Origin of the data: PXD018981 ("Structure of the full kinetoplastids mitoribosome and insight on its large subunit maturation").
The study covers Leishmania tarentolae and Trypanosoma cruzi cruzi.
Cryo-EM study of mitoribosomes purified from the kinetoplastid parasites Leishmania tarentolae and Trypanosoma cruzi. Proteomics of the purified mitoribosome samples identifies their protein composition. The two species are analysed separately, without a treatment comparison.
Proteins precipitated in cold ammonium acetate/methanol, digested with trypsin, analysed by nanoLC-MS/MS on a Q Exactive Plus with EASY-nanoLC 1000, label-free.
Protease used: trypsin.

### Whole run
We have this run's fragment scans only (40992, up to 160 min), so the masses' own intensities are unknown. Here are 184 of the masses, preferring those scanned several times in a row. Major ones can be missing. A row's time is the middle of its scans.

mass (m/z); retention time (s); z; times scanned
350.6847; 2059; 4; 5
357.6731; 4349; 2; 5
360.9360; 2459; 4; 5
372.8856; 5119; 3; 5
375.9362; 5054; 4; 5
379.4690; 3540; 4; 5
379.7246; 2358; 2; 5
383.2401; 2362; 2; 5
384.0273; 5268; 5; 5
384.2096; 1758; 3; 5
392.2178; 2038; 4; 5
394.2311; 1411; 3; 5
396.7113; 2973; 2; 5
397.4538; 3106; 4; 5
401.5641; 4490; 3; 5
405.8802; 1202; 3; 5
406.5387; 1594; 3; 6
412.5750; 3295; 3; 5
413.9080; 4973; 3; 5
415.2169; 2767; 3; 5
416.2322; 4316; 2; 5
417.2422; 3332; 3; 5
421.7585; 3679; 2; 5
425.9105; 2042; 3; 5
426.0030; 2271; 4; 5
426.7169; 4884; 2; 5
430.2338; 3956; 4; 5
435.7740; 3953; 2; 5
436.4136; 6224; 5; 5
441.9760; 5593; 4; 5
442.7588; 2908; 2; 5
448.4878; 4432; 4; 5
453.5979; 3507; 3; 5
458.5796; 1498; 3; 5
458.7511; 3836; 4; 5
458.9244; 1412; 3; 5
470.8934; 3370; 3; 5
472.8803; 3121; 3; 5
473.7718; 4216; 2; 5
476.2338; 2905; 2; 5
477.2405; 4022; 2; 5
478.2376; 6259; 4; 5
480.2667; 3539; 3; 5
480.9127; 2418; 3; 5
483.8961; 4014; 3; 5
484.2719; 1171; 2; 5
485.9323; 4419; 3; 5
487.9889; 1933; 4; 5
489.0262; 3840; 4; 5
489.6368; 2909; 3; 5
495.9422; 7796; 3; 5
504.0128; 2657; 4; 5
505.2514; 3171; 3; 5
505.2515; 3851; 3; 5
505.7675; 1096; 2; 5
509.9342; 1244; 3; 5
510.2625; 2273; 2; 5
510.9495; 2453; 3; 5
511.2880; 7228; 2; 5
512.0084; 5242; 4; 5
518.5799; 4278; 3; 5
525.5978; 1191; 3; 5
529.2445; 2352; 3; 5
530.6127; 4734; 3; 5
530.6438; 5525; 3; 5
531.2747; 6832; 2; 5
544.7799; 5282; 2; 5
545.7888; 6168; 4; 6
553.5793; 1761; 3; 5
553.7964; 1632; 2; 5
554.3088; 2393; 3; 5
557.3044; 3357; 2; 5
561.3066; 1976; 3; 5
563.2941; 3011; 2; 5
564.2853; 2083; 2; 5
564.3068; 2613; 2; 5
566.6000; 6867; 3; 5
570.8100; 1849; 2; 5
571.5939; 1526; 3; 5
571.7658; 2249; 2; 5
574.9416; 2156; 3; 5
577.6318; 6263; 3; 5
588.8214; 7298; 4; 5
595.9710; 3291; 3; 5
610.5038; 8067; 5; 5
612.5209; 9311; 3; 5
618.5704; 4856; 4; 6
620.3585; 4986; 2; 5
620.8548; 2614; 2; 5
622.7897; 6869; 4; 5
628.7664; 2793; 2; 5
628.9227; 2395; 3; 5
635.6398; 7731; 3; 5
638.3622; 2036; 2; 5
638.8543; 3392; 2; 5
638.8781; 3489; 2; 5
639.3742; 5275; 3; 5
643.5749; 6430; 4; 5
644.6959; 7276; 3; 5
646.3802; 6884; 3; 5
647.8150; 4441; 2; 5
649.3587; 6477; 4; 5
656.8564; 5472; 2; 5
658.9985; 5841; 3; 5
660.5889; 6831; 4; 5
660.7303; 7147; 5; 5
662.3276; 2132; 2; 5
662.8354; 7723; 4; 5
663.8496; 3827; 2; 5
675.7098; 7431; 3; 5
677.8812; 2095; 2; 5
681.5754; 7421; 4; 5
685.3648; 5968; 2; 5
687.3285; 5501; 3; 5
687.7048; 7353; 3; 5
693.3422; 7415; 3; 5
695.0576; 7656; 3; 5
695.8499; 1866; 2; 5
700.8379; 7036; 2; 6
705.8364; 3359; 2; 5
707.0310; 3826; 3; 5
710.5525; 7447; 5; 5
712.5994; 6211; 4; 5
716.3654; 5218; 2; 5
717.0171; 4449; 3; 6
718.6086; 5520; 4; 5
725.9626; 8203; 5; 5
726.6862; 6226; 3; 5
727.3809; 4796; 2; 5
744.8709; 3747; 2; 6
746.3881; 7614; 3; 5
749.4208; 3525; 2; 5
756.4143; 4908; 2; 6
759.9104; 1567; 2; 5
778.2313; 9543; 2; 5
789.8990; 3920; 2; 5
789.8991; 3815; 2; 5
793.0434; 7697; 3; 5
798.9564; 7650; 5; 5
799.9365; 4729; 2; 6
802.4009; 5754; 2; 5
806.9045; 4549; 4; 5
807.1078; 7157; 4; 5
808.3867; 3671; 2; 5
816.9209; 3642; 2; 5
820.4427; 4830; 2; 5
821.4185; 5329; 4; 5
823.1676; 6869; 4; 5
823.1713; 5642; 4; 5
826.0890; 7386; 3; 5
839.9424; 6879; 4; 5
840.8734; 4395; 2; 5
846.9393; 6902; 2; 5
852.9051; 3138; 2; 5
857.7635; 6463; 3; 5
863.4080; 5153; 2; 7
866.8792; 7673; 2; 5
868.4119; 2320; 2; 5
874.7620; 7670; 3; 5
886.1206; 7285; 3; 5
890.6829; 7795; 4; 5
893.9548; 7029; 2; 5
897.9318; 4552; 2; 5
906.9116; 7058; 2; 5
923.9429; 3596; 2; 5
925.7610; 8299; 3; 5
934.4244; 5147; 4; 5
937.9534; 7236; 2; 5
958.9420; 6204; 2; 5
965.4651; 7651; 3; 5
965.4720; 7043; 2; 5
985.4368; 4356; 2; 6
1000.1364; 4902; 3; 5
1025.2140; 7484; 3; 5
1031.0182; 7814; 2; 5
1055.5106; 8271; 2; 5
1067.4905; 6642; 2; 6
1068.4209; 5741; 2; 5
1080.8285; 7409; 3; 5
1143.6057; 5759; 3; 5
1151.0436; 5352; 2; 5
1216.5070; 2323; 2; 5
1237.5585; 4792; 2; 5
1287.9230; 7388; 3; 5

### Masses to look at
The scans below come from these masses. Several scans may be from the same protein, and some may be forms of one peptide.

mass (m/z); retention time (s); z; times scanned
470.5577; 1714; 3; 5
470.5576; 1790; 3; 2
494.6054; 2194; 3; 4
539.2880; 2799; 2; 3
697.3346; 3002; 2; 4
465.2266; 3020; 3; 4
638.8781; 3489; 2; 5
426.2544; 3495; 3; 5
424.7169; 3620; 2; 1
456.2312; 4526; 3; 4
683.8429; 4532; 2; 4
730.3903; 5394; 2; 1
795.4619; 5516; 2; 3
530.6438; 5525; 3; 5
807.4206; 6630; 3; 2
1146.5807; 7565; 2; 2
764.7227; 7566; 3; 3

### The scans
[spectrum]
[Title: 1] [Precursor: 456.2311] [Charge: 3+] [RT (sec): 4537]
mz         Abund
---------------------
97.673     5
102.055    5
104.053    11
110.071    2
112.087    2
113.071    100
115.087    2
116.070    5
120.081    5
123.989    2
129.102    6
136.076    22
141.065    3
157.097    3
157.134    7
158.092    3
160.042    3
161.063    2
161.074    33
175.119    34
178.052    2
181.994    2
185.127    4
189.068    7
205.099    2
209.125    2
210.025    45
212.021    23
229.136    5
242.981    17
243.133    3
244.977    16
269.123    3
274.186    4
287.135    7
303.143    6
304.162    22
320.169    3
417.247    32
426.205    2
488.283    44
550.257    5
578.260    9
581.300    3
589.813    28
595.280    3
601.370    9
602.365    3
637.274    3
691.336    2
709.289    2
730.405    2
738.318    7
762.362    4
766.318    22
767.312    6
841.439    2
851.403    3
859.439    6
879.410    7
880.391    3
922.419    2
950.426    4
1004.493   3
Explained peaks: 175.119 = y1+, 304.162 = y2+, 417.247 = y3+, 209.125 = y3++, 488.283 = y4+, 601.370 = y5+, 730.405 = y6+, 859.439 = y7+, 589.813 = y9++, 189.068 = b2+, 637.274 = b5+, 766.318 = b6+, 879.410 = b7+, 950.426 = b8+, 158.092 = y1-NH3+, 287.135 = y2-NH3+, 841.439 = y7-H2O+, 581.300 = y9-NH3++, 161.074 = a2+, 851.403 = a7+, 157.134 = internal LA-CO, 185.127 = internal LA, 243.133 = internal EL, 578.260 = internal YREE, 102.055 = immonium E, 104.053 = immonium M, 112.087 = immonium R-NH3, 136.076 = immonium Y
Best match: GMYREELAIER
ID confidence: 0.99
Source protein: Uncharacterized protein (LtaPh_3663500, A0A640KWH9)

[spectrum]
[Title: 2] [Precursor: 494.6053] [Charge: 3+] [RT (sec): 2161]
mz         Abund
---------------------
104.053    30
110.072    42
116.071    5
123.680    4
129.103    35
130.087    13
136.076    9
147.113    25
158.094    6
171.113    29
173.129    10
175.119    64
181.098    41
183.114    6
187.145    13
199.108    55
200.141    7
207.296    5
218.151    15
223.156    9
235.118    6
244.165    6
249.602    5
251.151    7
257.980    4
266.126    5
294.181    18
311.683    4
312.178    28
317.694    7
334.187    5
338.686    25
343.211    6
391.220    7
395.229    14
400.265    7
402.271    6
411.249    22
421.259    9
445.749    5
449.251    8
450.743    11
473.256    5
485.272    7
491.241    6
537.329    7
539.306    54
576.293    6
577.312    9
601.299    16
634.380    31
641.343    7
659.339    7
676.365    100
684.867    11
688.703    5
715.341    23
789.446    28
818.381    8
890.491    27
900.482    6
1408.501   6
Explained peaks: 147.113 = y1+, 218.151 = y2+, 402.271 = y4+, 641.343 = y11++, 684.867 = y12++, 491.241 = b8++, 576.293 = b10++, 129.103 = y1-H2O+, 130.087 = y1-NH3+, 200.141 = y2-H2O+, 450.743 = y8-NH3++, 183.114 = b2-H2O+, 676.365 = b6-NH3+, 338.686 = b6-NH3++, 659.339 = b12-H2O++, 173.129 = a2+, 244.165 = a3+, 110.072 = immonium H
Best match: LSAHRQC(cam)QVALAK
ID confidence: 0.95
Source protein: Uncharacterized protein (LtaPh_3663500, A0A640KWH9)
Probably co-isolated: RSVEENMPHRPK/3 at m/z 493.92, with 343.211 = b3+, 537.329 = y4+, 601.299 = b5+, 634.380 = y5+, 715.341 = b6+

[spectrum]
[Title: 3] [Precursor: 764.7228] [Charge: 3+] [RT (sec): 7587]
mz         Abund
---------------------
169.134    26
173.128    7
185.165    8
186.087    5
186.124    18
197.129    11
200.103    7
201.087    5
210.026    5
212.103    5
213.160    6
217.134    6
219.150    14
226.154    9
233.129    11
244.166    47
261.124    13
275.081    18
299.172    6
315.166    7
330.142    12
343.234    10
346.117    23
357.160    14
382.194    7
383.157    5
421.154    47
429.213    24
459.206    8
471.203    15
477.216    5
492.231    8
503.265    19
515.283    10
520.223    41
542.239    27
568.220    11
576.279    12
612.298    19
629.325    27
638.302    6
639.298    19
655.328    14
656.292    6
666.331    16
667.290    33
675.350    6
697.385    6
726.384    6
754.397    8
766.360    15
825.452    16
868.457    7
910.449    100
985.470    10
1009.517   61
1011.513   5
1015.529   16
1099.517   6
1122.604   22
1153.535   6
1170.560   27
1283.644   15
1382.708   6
Explained peaks: 244.166 = y2+, 343.234 = y3+, 503.265 = y4+, 666.331 = y5+, 382.194 = y6++, 910.449 = y7+, 1009.517 = y8+, 1122.604 = y9+, 186.124 = b2+, 315.166 = b3+, 515.283 = b5+, 629.325 = b6+, 726.384 = b7+, 825.452 = b8+, 985.470 = b9+, 1099.517 = b10+, 1170.560 = b11+, 1283.644 = b12+, 1382.708 = b13+, 226.154 = y2-H2O+, 612.298 = b6-NH3+, 1153.535 = b11-NH3+, 169.134 = internal PV-CO, 185.165 = internal LV-CO, 186.087 = internal NA, 197.129 = internal PV, 212.103 = internal NP, 213.160 = internal LV, 233.129 = internal PY-CO, 261.124 = internal PY, 275.081 = internal C(cam)N, 299.172 = internal NAL, 346.117 = internal C(cam)NA, 357.160 = internal PVC(cam), 421.154 = internal PYC(cam), 459.206 = internal C(cam)NAL, 471.203 = internal NPVC(cam), 520.223 = internal PYC(cam)V, 542.239 = internal PVC(cam)NA, 568.220 = internal FPYC(cam)
Best match: GKESLNPVC(cam)NALVFPYC(cam)VPK
ID confidence: 0.99
Source protein: Uncharacterized protein (LtaPh_3663500, A0A640KWH9)

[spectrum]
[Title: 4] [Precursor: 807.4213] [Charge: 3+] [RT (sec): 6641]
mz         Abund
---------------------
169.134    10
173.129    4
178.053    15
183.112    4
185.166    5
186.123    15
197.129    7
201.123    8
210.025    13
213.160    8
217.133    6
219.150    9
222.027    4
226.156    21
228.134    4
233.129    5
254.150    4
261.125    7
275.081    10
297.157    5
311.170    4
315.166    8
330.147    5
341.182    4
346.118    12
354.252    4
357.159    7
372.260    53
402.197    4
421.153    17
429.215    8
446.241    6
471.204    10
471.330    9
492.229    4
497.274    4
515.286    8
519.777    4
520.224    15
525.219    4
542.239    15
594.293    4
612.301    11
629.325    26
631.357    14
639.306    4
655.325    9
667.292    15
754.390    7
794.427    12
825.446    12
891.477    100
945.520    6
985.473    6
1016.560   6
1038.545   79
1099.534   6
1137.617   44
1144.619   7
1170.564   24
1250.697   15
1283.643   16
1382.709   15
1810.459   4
Compared with scan 3, the neutral mass is about 128.10 Da heavier. Recurring here: that scan's b3+, b5+, b6+, b8+, b9+, b11+, b12+ and b13+. Moved by the same mass, divided by the ion's charge: that scan's y2+ to 372.260 (y3+ here), y3+ to 471.330 (y4+ here), y4+ to 631.357 (y5+ here), y5+ to 794.427 (y6+ here), y6++ to 446.241 (y7++ here).
Explained peaks: 372.260 = y3+, 471.330 = y4+, 631.357 = y5+, 794.427 = y6+, 891.477 = y7+, 446.241 = y7++, 1038.545 = y8+, 519.777 = y8++, 1137.617 = y9+, 1250.697 = y10+, 186.123 = b2+, 315.166 = b3+, 402.197 = b4+, 515.286 = b5+, 629.325 = b6+, 825.446 = b8+, 985.473 = b9+, 1170.564 = b11+, 1283.643 = b12+, 1382.709 = b13+, 354.252 = y3-H2O+, 297.157 = b3-H2O+, 497.274 = b5-H2O+, 612.301 = b6-NH3+, 169.134 = internal PV-CO, 173.129 = internal SL-CO, 183.112 = internal SL-H2O, 185.166 = internal LV-CO, 197.129 = internal PV, 201.123 = internal SL, 213.160 = internal LV, 226.156 = internal PK, 228.134 = internal LN, 233.129 = internal PY-CO, 261.125 = internal PY, 275.081 = internal C(cam)N, 311.170 = internal NPV, 346.118 = internal C(cam)NA, 357.159 = internal PVC(cam), 421.153 = internal PYC(cam), 471.204 = internal NPVC(cam), 520.224 = internal PYC(cam)V, 542.239 = internal PVC(cam)NA, 655.325 = internal PVC(cam)NAL
Best match: GKESLNPVC(cam)NALVFPYC(cam)VPKK
ID confidence: 0.99
Source protein: Uncharacterized protein (LtaPh_3663500, A0A640KWH9)

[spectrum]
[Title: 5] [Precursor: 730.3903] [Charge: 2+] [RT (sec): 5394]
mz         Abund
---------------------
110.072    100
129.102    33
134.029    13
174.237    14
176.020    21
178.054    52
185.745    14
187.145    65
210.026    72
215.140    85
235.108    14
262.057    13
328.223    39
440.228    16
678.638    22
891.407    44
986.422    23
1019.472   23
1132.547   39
Explained peaks: 891.407 = y8+, 1019.472 = y9+, 1132.547 = y10+, 215.140 = b2+, 328.223 = b3+, 187.145 = a2+
Best match: TLIIQTDGSLNER
ID confidence: 0.90
Source protein: Uncharacterized protein (LtaPh_3663500, A0A640KWH9)

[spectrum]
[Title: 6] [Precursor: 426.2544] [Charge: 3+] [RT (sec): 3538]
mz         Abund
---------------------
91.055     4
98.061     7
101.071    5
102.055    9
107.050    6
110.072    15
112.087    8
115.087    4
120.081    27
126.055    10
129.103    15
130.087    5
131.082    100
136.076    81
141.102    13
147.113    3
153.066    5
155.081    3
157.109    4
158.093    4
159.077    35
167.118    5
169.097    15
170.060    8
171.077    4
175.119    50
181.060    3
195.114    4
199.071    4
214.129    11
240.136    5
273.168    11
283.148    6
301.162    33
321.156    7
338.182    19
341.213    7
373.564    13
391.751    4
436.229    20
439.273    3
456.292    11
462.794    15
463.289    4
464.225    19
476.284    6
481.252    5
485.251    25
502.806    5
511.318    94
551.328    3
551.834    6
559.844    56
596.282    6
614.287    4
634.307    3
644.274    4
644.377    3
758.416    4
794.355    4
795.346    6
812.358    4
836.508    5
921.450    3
Explained peaks: 175.119 = y1+, 456.292 = y4+, 391.751 = y7++, 462.794 = y9++, 511.318 = y10++, 341.213 = y10+++, 559.844 = y11++, 373.564 = y11+++, 159.077 = b2+, 157.109 = y1-H2O+, 158.093 = y1-NH3+, 836.508 = y8-NH3+, 502.806 = y10-NH3++, 551.328 = y11-NH3++, 131.082 = a2+, 141.102 = internal AP-CO, 167.118 = internal PP-CO, 169.097 = internal AP, 195.114 = internal PP, 240.136 = internal PAA, 112.087 = immonium R-NH3
Best match: SAPPAAGLRPLAR
ID confidence: 0.99
Source protein: Uncharacterized protein (LtaPh_3663500, A0A640KWH9)

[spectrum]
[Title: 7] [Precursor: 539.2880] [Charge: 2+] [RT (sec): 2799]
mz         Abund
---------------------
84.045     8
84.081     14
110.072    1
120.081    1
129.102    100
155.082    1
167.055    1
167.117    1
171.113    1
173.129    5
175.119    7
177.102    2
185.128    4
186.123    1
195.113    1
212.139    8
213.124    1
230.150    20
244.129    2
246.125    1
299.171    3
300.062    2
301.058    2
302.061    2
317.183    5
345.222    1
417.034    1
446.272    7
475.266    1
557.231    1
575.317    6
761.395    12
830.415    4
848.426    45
Explained peaks: 175.119 = y1+, 345.222 = y3+, 446.272 = y4+, 575.317 = y5+, 761.395 = y6+, 848.426 = y7+, 230.150 = b2+, 317.183 = b3+, 830.415 = y7-H2O+, 212.139 = b2-H2O+, 213.124 = b2-NH3+, 299.171 = b3-H2O+, 171.113 = internal AV, 84.045 = immonium E-H2O, 84.081 = immonium K-NH3
Best match: TKSWETAVR
ID confidence: 0.99
Source protein: Uncharacterized protein (LtaPh_3663500, A0A640KWH9)

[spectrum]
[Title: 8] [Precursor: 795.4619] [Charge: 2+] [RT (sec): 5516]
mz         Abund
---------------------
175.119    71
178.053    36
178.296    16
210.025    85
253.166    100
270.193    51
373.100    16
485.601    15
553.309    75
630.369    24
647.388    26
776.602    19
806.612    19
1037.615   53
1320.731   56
Explained peaks: 175.119 = y1+, 647.388 = y5+, 1037.615 = y8+, 1320.731 = y11+, 270.193 = b2+, 553.309 = b5+, 253.166 = b2-NH3+
Best match: LRPADYKVPYVLR
ID confidence: 0.90
Source protein: Uncharacterized protein (LtaPh_3663500, A0A640KWH9)

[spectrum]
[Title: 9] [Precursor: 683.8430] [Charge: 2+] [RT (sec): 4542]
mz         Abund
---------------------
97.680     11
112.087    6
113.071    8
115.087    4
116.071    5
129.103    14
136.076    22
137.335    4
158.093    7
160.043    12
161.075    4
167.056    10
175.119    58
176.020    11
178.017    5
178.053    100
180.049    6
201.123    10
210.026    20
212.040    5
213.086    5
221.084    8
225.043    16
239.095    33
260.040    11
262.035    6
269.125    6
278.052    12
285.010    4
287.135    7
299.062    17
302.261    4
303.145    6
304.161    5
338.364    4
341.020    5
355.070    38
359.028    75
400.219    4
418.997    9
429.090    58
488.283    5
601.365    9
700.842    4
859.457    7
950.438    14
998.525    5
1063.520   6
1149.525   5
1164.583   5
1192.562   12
The same neutral mass as scan 1, in a different charge state and at about the same time. Recurring here: that scan's b8+, y1+, y2+, y4+, y5+ and y7+.
Explained peaks: 175.119 = y1+, 304.161 = y2+, 488.283 = y4+, 601.365 = y5+, 859.457 = y7+, 950.438 = b8+, 1063.520 = b9+, 1192.562 = b10+, 158.093 = y1-NH3+, 287.135 = y2-NH3+, 400.219 = y3-NH3+, 998.525 = y8-NH3+, 161.075 = a2+, 112.087 = immonium R-NH3, 136.076 = immonium Y
Best match: GMYREELAIER
ID confidence: 0.99
Source protein: Uncharacterized protein (LtaPh_3663500, A0A640KWH9)

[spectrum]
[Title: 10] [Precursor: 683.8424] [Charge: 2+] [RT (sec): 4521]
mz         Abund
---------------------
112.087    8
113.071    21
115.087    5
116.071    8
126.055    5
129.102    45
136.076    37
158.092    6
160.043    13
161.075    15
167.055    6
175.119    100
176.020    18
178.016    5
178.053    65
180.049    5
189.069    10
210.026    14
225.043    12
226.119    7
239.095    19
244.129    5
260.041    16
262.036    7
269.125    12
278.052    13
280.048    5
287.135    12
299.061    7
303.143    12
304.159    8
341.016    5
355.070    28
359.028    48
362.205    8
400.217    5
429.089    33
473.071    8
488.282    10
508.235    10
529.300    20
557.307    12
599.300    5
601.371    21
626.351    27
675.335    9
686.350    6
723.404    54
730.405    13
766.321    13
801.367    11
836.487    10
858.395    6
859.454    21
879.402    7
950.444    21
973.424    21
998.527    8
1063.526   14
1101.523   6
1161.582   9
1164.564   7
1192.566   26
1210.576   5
Same precursor as scan 9 and at about the same time. Recurring here: that scan's b8+, b9+, b10+, y1+, y2+, y4+, y5+ and y7+.
Explained peaks: 175.119 = y1+, 304.159 = y2+, 488.282 = y4+, 601.371 = y5+, 730.405 = y6+, 859.454 = y7+, 189.069 = b2+, 508.235 = b4+, 766.321 = b6+, 879.402 = b7+, 950.444 = b8+, 1063.526 = b9+, 1192.566 = b10+, 158.092 = y1-NH3+, 287.135 = y2-NH3+, 400.217 = y3-NH3+, 998.527 = y8-NH3+, 1161.582 = y9-NH3+, 161.075 = a2+, 675.335 = precursor-NH3++, 112.087 = immonium R-NH3, 136.076 = immonium Y
Best match: GMYREELAIER
ID confidence: 0.99
Source protein: Uncharacterized protein (LtaPh_3663500, A0A640KWH9)

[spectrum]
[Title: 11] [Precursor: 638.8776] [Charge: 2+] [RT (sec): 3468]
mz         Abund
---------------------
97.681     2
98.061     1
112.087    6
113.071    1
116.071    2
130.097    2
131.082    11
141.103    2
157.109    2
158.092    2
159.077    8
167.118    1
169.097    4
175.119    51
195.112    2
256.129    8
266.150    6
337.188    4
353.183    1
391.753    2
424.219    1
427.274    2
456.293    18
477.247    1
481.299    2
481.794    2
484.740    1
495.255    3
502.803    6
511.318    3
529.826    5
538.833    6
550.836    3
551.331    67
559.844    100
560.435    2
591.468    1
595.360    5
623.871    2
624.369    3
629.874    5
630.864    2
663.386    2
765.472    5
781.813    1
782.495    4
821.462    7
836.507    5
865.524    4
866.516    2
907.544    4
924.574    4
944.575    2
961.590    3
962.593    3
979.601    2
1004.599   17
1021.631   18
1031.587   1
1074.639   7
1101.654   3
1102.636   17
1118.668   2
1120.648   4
The same neutral mass as scan 6, in a different charge state. Recurring here: scan 6's b2+, y1+, y4+, y7++, y10++ and y11++.
Explained peaks: 175.119 = y1+, 456.293 = y4+, 782.495 = y7+, 391.753 = y7++, 427.274 = y8++, 924.574 = y9+, 1021.631 = y10+, 511.318 = y10++, 1118.668 = y11+, 559.844 = y11++, 595.360 = y12++, 159.077 = b2+, 256.129 = b3+, 353.183 = b4+, 424.219 = b5+, 495.255 = b6+, 821.462 = b9+, 1031.587 = b11+, 1102.636 = b12+, 157.109 = y1-H2O+, 158.092 = y1-NH3+, 765.472 = y7-NH3+, 836.507 = y8-NH3+, 907.544 = y9-NH3+, 1004.599 = y10-NH3+, 502.803 = y10-NH3++, 1101.654 = y11-NH3+, 551.331 = y11-NH3++, 477.247 = b6-H2O+, 131.082 = a2+, 1074.639 = a12+, 629.874 = precursor-H2O++, 141.103 = internal AP-CO, 167.118 = internal PP-CO, 169.097 = internal AP, 195.112 = internal PP, 266.150 = internal APP, 337.188 = internal APPA, 112.087 = immonium R-NH3
Best match: SAPPAAGLRPLAR
ID confidence: 0.99
Source protein: Uncharacterized protein (LtaPh_3663500, A0A640KWH9)

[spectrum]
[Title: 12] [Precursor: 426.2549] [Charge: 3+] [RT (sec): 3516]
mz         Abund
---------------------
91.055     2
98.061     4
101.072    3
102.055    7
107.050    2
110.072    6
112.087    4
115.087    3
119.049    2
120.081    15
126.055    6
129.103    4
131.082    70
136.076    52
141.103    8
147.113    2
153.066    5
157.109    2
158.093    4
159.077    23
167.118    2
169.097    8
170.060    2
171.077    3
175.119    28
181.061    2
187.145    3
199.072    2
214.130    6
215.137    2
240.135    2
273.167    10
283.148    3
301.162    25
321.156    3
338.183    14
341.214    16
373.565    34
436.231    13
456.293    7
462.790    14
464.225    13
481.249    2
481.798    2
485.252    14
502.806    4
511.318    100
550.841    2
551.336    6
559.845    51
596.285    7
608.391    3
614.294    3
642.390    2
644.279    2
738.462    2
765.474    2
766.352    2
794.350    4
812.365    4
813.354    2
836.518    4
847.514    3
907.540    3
Same precursor as scan 6 and at about the same time. Recurring here: scan 6's b2+, y1+, y4+, y9++, y10++, y10+++, y11++ and y11+++.
Explained peaks: 175.119 = y1+, 456.293 = y4+, 462.790 = y9++, 511.318 = y10++, 341.214 = y10+++, 559.845 = y11++, 373.565 = y11+++, 159.077 = b2+, 157.109 = y1-H2O+, 158.093 = y1-NH3+, 765.474 = y7-NH3+, 836.518 = y8-NH3+, 502.806 = y10-NH3++, 551.336 = y11-NH3++, 131.082 = a2+, 141.103 = internal AP-CO, 169.097 = internal AP, 240.135 = internal PAA, 112.087 = immonium R-NH3
Best match: SAPPAAGLRPLAR
ID confidence: 0.90
Source protein: Uncharacterized protein (LtaPh_3663500, A0A640KWH9)

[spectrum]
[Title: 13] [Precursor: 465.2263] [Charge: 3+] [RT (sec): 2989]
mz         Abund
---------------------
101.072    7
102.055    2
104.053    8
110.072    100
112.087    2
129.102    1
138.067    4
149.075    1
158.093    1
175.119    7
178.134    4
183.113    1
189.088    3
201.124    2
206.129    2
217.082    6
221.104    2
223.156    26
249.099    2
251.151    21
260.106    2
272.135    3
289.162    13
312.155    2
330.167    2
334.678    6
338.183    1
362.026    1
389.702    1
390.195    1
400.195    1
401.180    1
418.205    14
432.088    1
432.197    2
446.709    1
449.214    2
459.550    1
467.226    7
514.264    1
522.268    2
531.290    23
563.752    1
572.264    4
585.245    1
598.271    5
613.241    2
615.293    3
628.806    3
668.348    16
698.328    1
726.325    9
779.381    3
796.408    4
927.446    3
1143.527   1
Explained peaks: 175.119 = y1+, 289.162 = y2+, 418.205 = y3+, 531.290 = y4+, 668.348 = y5+, 334.678 = y5++, 796.408 = y6+, 927.446 = y7+, 1143.527 = y9+, 572.264 = y9++, 628.806 = y10++, 251.151 = b2+, 338.183 = b3+, 467.226 = b4+, 598.271 = b5+, 726.325 = b6+, 432.197 = b7++, 158.093 = y1-NH3+, 272.135 = y2-NH3+, 400.195 = y3-H2O+, 401.180 = y3-NH3+, 514.264 = y4-NH3+, 779.381 = y6-NH3+, 389.702 = y6-H2O++, 390.195 = y6-NH3++, 563.752 = y9-NH3++, 449.214 = b4-H2O+, 223.156 = a2+, 698.328 = a6+, 459.550 = precursor-NH3+++, 183.113 = internal LS-H2O, 189.088 = internal SE-CO, 201.124 = internal LS, 217.082 = internal SE, 260.106 = internal MQ, 312.155 = internal LSE-H2O, 330.167 = internal LSE, 101.072 = immonium Q, 102.055 = immonium E, 104.053 = immonium M, 110.072 = immonium H, 112.087 = immonium R-NH3
Best match: HLSEMQHLENR
ID confidence: 0.99
Source protein: Uncharacterized protein (LtaPh_3663500, A0A640KWH9)

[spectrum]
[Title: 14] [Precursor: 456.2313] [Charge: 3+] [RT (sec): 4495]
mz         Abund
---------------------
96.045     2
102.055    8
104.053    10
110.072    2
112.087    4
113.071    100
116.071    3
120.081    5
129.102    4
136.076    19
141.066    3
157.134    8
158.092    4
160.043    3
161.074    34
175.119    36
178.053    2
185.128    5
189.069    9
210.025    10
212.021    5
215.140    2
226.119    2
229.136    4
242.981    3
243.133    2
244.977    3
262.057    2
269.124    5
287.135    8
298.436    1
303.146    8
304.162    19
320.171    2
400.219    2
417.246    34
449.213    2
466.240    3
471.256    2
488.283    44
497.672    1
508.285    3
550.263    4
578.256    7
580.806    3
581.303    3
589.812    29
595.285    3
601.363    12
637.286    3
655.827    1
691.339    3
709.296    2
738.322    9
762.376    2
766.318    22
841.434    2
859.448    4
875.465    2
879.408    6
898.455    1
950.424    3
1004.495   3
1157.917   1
Same precursor as scan 1. The peaks in common include that scan's b7+, y1+, y2+, y3+, y4+, y5+, y7+ and y9++.
Explained peaks: 175.119 = y1+, 304.162 = y2+, 417.246 = y3+, 488.283 = y4+, 601.363 = y5+, 859.448 = y7+, 508.285 = y8++, 589.812 = y9++, 189.069 = b2+, 766.318 = b6+, 879.408 = b7+, 158.092 = y1-NH3+, 287.135 = y2-NH3+, 400.219 = y3-NH3+, 471.256 = y4-NH3+, 841.434 = y7-H2O+, 580.806 = y9-H2O++, 581.303 = y9-NH3++, 161.074 = a2+, 738.322 = a6+, 157.134 = internal LA-CO, 185.128 = internal LA, 215.140 = internal EL-CO, 243.133 = internal EL, 320.171 = internal YR, 449.213 = internal YRE, 578.256 = internal YREE, 102.055 = immonium E, 104.053 = immonium M, 112.087 = immonium R-NH3, 136.076 = immonium Y
Best match: GMYREELAIER
ID confidence: 0.99
Source protein: Uncharacterized protein (LtaPh_3663500, A0A640KWH9)

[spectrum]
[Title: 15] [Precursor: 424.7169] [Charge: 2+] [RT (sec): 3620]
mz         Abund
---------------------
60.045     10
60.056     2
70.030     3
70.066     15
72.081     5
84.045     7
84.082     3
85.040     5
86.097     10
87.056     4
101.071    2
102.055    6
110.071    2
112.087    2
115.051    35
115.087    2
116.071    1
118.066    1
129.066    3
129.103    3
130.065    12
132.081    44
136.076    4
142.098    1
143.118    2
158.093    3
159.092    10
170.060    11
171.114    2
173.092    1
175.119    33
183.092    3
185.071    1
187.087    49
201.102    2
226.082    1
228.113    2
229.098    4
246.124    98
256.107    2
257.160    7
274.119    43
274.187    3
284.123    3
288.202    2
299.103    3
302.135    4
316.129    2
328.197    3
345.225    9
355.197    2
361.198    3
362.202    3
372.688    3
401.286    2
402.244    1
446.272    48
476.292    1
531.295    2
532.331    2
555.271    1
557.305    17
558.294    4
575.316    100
Against scan 7, this peptide measures about 229.14 Da lighter. Shared peaks include scan 7's y1+, y3+, y4+ and y5+.
Explained peaks: 175.119 = y1+, 274.187 = y2+, 345.225 = y3+, 446.272 = y4+, 575.316 = y5+, 274.119 = b2+, 158.093 = y1-NH3+, 257.160 = y2-NH3+, 328.197 = y3-NH3+, 557.305 = y5-H2O+, 558.294 = y5-NH3+, 372.688 = y6-NH3++, 256.107 = b2-H2O+, 60.045 = a1+, 246.124 = a2+, 143.118 = internal AV-CO, 171.114 = internal AV, 173.092 = internal TA, 284.123 = internal ETA-H2O, 302.135 = internal ETA, 316.129 = internal WE, 72.081 = immonium V, 84.045 = immonium E-H2O, 102.055 = immonium E, 112.087 = immonium R-NH3, 159.092 = immonium W
Best match: SWETAVR
ID confidence: 0.90
Source protein: Uncharacterized protein (LtaPh_3663500, A0A640KWH9)

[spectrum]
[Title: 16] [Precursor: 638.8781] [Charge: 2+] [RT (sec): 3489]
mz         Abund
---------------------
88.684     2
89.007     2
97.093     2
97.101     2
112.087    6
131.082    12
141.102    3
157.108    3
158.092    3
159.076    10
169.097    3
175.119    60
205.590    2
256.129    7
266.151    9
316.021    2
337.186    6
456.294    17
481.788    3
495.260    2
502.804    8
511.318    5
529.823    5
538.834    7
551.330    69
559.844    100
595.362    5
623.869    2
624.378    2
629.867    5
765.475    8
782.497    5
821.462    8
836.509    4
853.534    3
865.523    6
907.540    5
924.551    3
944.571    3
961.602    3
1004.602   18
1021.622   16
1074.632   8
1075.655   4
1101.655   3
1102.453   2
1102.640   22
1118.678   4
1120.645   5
Same neutral mass as scan 6, at another charge. Shared peaks include that scan's b2+, y1+, y4+, y10++ and y11++.
Explained peaks: 175.119 = y1+, 456.294 = y4+, 782.497 = y7+, 853.534 = y8+, 1021.622 = y10+, 511.318 = y10++, 1118.678 = y11+, 559.844 = y11++, 595.362 = y12++, 159.076 = b2+, 256.129 = b3+, 495.260 = b6+, 821.462 = b9+, 1102.640 = b12+, 157.108 = y1-H2O+, 158.092 = y1-NH3+, 765.475 = y7-NH3+, 836.509 = y8-NH3+, 907.540 = y9-NH3+, 1004.602 = y10-NH3+, 502.804 = y10-NH3++, 1101.655 = y11-NH3+, 551.330 = y11-NH3++, 131.082 = a2+, 629.867 = precursor-H2O++, 141.102 = internal AP-CO, 169.097 = internal AP, 266.151 = internal APP, 337.186 = internal APPA, 112.087 = immonium R-NH3
Best match: SAPPAAGLRPLAR
ID confidence: 0.99
Source protein: Uncharacterized protein (LtaPh_3663500, A0A640KWH9)

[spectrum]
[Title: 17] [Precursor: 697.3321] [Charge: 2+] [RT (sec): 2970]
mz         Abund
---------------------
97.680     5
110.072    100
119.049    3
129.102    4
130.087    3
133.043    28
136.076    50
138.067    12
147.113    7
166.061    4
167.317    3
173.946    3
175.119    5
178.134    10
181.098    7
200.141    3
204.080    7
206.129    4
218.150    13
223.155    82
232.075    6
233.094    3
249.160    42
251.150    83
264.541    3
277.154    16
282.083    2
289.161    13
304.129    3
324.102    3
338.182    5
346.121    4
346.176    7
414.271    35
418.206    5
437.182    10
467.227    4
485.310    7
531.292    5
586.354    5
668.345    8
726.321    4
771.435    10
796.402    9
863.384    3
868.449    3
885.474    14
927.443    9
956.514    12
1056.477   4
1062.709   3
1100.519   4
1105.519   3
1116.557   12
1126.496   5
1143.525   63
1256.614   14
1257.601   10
Same neutral mass as scan 13, at another charge and at about the same time. The peaks in common include that scan's y1+, y2+, y3+, y4+, y5+, y6+, y7+ and y9+.
Explained peaks: 175.119 = y1+, 289.161 = y2+, 418.206 = y3+, 531.292 = y4+, 668.345 = y5+, 796.402 = y6+, 927.443 = y7+, 1056.477 = y8+, 1143.525 = y9+, 1256.614 = y10+, 251.150 = b2+, 338.182 = b3+, 467.227 = b4+, 726.321 = b6+, 863.384 = b7+, 1105.519 = b9+, 1126.496 = y9-NH3+, 223.155 = a2+, 110.072 = immonium H
Best match: HLSEMQHLENR
ID confidence: 0.90
Source protein: Uncharacterized protein (LtaPh_3663500, A0A640KWH9)
Probably co-isolated: IYC(cam)ANGQTAPVAK/2 at m/z 696.85, with 147.113 = y1+, 218.150 = y2+, 277.154 = b2+, 414.271 = y4+, 437.182 = b3+, 485.310 = y5+, 586.354 = y6+, 771.435 = y8+, 885.474 = y9+, 956.514 = y10+

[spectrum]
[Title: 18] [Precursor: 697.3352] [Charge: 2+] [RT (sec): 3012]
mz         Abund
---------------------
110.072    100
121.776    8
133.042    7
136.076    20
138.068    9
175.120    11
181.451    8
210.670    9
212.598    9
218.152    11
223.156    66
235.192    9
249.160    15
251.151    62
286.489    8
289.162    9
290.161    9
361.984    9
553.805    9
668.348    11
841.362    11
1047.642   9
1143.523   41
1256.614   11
Same neutral mass as scan 13, in a different charge state and at about the same time. Shared peaks include that scan's b2+, y1+, y2+, y5+ and y9+.
Explained peaks: 175.120 = y1+, 289.162 = y2+, 668.348 = y5+, 1143.523 = y9+, 1256.614 = y10+, 251.151 = b2+, 223.156 = a2+, 110.072 = immonium H
Best match: HLSEMQHLENR
ID confidence: 0.99
Source protein: Uncharacterized protein (LtaPh_3663500, A0A640KWH9)

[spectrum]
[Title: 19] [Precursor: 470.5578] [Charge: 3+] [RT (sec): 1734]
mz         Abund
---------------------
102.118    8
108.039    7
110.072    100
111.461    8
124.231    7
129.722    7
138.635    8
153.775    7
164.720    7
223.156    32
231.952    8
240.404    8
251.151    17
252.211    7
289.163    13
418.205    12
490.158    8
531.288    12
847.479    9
Relative to scan 13, the neutral mass is about 15.99 Da heavier. Recurring here: scan 13's b2+, y2+, y3+ and y4+.
Explained peaks: 289.163 = y2+, 418.205 = y3+, 531.288 = y4+, 251.151 = b2+, 223.156 = a2+, 110.072 = immonium H
Best match: HLSEM(ox)QHLENR
ID confidence: 0.90
Source protein: Uncharacterized protein (LtaPh_3663500, A0A640KWH9)

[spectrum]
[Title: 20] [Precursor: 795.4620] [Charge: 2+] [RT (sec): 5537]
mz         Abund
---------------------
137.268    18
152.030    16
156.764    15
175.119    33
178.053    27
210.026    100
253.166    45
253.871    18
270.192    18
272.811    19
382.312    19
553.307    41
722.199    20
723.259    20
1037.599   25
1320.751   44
Same precursor as scan 8 and at about the same time. Shared peaks include that scan's b2+, b5+, y1+, y8+ and y11+.
Explained peaks: 175.119 = y1+, 1037.599 = y8+, 1320.751 = y11+, 270.192 = b2+, 553.307 = b5+, 253.166 = b2-NH3+
Best match: LRPADYKVPYVLR
ID confidence: 0.90
Source protein: Uncharacterized protein (LtaPh_3663500, A0A640KWH9)

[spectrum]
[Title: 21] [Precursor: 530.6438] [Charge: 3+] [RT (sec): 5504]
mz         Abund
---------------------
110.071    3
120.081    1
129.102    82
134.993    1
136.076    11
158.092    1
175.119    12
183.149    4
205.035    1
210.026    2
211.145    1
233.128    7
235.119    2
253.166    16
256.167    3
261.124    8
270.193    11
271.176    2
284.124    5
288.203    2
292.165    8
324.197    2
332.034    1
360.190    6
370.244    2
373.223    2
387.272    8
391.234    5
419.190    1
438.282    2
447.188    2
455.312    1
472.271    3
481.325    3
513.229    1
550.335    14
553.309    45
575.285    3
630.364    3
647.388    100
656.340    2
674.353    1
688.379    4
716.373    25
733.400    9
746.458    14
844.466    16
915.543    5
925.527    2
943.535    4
Same neutral mass as scan 20, in a different charge state. Shared peaks include scan 20's b2+, b5+ and y1+.
Explained peaks: 175.119 = y1+, 288.203 = y2+, 387.272 = y3+, 550.335 = y4+, 647.388 = y5+, 324.197 = y5++, 746.458 = y6+, 270.193 = b2+, 438.282 = b4+, 553.309 = b5+, 716.373 = b6+, 844.466 = b7+, 943.535 = b8+, 472.271 = b8++, 158.092 = y1-NH3+, 271.176 = y2-NH3+, 370.244 = y3-NH3+, 630.364 = y5-NH3+, 253.166 = b2-NH3+, 925.527 = b8-H2O+, 688.379 = a6+, 915.543 = a8+, 233.128 = internal PY-CO, 261.124 = internal PY, 284.124 = internal PAD, 292.165 = internal YK, 360.190 = internal VPY, 391.234 = internal YKV, 447.188 = internal PADY, 575.285 = internal PADYK, 674.353 = internal PADYKV, 136.076 = immonium Y
Best match: LRPADYKVPYVLR
ID confidence: 0.99
Source protein: Uncharacterized protein (LtaPh_3663500, A0A640KWH9)

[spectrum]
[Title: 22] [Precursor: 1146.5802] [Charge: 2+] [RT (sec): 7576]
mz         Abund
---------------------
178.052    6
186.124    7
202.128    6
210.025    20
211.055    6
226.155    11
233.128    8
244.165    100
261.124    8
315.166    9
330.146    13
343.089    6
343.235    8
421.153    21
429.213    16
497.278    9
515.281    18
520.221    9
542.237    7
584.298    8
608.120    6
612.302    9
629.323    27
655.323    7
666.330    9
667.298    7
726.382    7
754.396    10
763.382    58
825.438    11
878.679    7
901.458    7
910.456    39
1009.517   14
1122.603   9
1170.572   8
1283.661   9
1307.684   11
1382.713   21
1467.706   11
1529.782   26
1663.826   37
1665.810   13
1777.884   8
The same neutral mass as scan 3, at another charge and at about the same time. Recurring here: scan 3's b12+, b13+, y2+, y3+, y5+, y7+, y8+ and y9+.
Explained peaks: 244.165 = y2+, 343.235 = y3+, 666.330 = y5+, 763.382 = y6+, 910.456 = y7+, 1009.517 = y8+, 1122.603 = y9+, 1307.684 = y11+, 1467.706 = y12+, 1663.826 = y14+, 1777.884 = y15+, 186.124 = b2+, 315.166 = b3+, 515.281 = b5+, 629.323 = b6+, 726.382 = b7+, 825.438 = b8+, 1170.572 = b11+, 1283.661 = b12+, 1382.713 = b13+, 1529.782 = b14+, 226.155 = y2-H2O+, 497.278 = b5-H2O+, 612.302 = b6-NH3+, 233.128 = internal PY-CO, 261.124 = internal PY, 421.153 = internal PYC(cam), 520.221 = internal PYC(cam)V, 542.237 = internal PVC(cam)NA, 655.323 = internal PVC(cam)NAL
Best match: GKESLNPVC(cam)NALVFPYC(cam)VPK
ID confidence: 0.99
Source protein: Uncharacterized protein (LtaPh_3663500, A0A640KWH9)

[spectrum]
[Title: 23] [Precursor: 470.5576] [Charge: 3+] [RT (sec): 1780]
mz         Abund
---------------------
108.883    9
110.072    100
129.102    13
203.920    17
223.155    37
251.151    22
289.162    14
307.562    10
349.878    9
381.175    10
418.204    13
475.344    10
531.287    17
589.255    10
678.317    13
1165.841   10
The same precursor as scan 19. Recurring here: that scan's b2+, y2+, y3+ and y4+.
Explained peaks: 289.162 = y2+, 418.204 = y3+, 531.287 = y4+, 251.151 = b2+, 678.317 = b6-CH4SO+, 223.155 = a2+, 110.072 = immonium H
Best match: HLSEM(ox)QHLENR
ID confidence: 0.90
Source protein: Uncharacterized protein (LtaPh_3663500, A0A640KWH9)

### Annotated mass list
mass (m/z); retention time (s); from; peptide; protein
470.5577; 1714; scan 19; HLSEM(ox)QHLENR; Uncharacterized protein (A0A640KWH9)
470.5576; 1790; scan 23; HLSEM(ox)QHLENR; Uncharacterized protein (A0A640KWH9)
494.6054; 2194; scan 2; LSAHRQC(cam)QVALAK; Uncharacterized protein (A0A640KWH9)
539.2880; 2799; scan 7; TKSWETAVR; Uncharacterized protein (A0A640KWH9)
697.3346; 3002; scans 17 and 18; HLSEMQHLENR; Uncharacterized protein (A0A640KWH9)
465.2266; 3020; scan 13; HLSEMQHLENR; Uncharacterized protein (A0A640KWH9)
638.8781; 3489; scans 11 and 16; SAPPAAGLRPLAR; Uncharacterized protein (A0A640KWH9)
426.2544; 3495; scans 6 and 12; SAPPAAGLRPLAR; Uncharacterized protein (A0A640KWH9)
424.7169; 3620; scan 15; SWETAVR; Uncharacterized protein (A0A640KWH9)
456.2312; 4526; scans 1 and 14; GMYREELAIER; Uncharacterized protein (A0A640KWH9)
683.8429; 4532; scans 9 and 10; GMYREELAIER; Uncharacterized protein (A0A640KWH9)
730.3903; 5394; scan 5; TLIIQTDGSLNER; Uncharacterized protein (A0A640KWH9)
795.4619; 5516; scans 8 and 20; LRPADYKVPYVLR; Uncharacterized protein (A0A640KWH9)
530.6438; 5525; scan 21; LRPADYKVPYVLR; Uncharacterized protein (A0A640KWH9)
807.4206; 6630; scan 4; GKESLNPVC(cam)NALVFPYC(cam)VPKK; Uncharacterized protein (A0A640KWH9)
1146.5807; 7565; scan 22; GKESLNPVC(cam)NALVFPYC(cam)VPK; Uncharacterized protein (A0A640KWH9)
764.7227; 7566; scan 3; GKESLNPVC(cam)NALVFPYC(cam)VPK; Uncharacterized protein (A0A640KWH9)

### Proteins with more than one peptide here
- Scans 1, 2, 3, 4, 5, 6, 7, 8, 9, 10, 11, 12, 13, 14, 15, 16, 17, 18, 19, 20, 21, 22 and 23: 10 peptides of Uncharacterized protein (LtaPh_3663500, A0A640KWH9). These scans cover residues 12-24, 32-44, 51-72, 81-93, 110-122 and 129-158 of its 185 residues.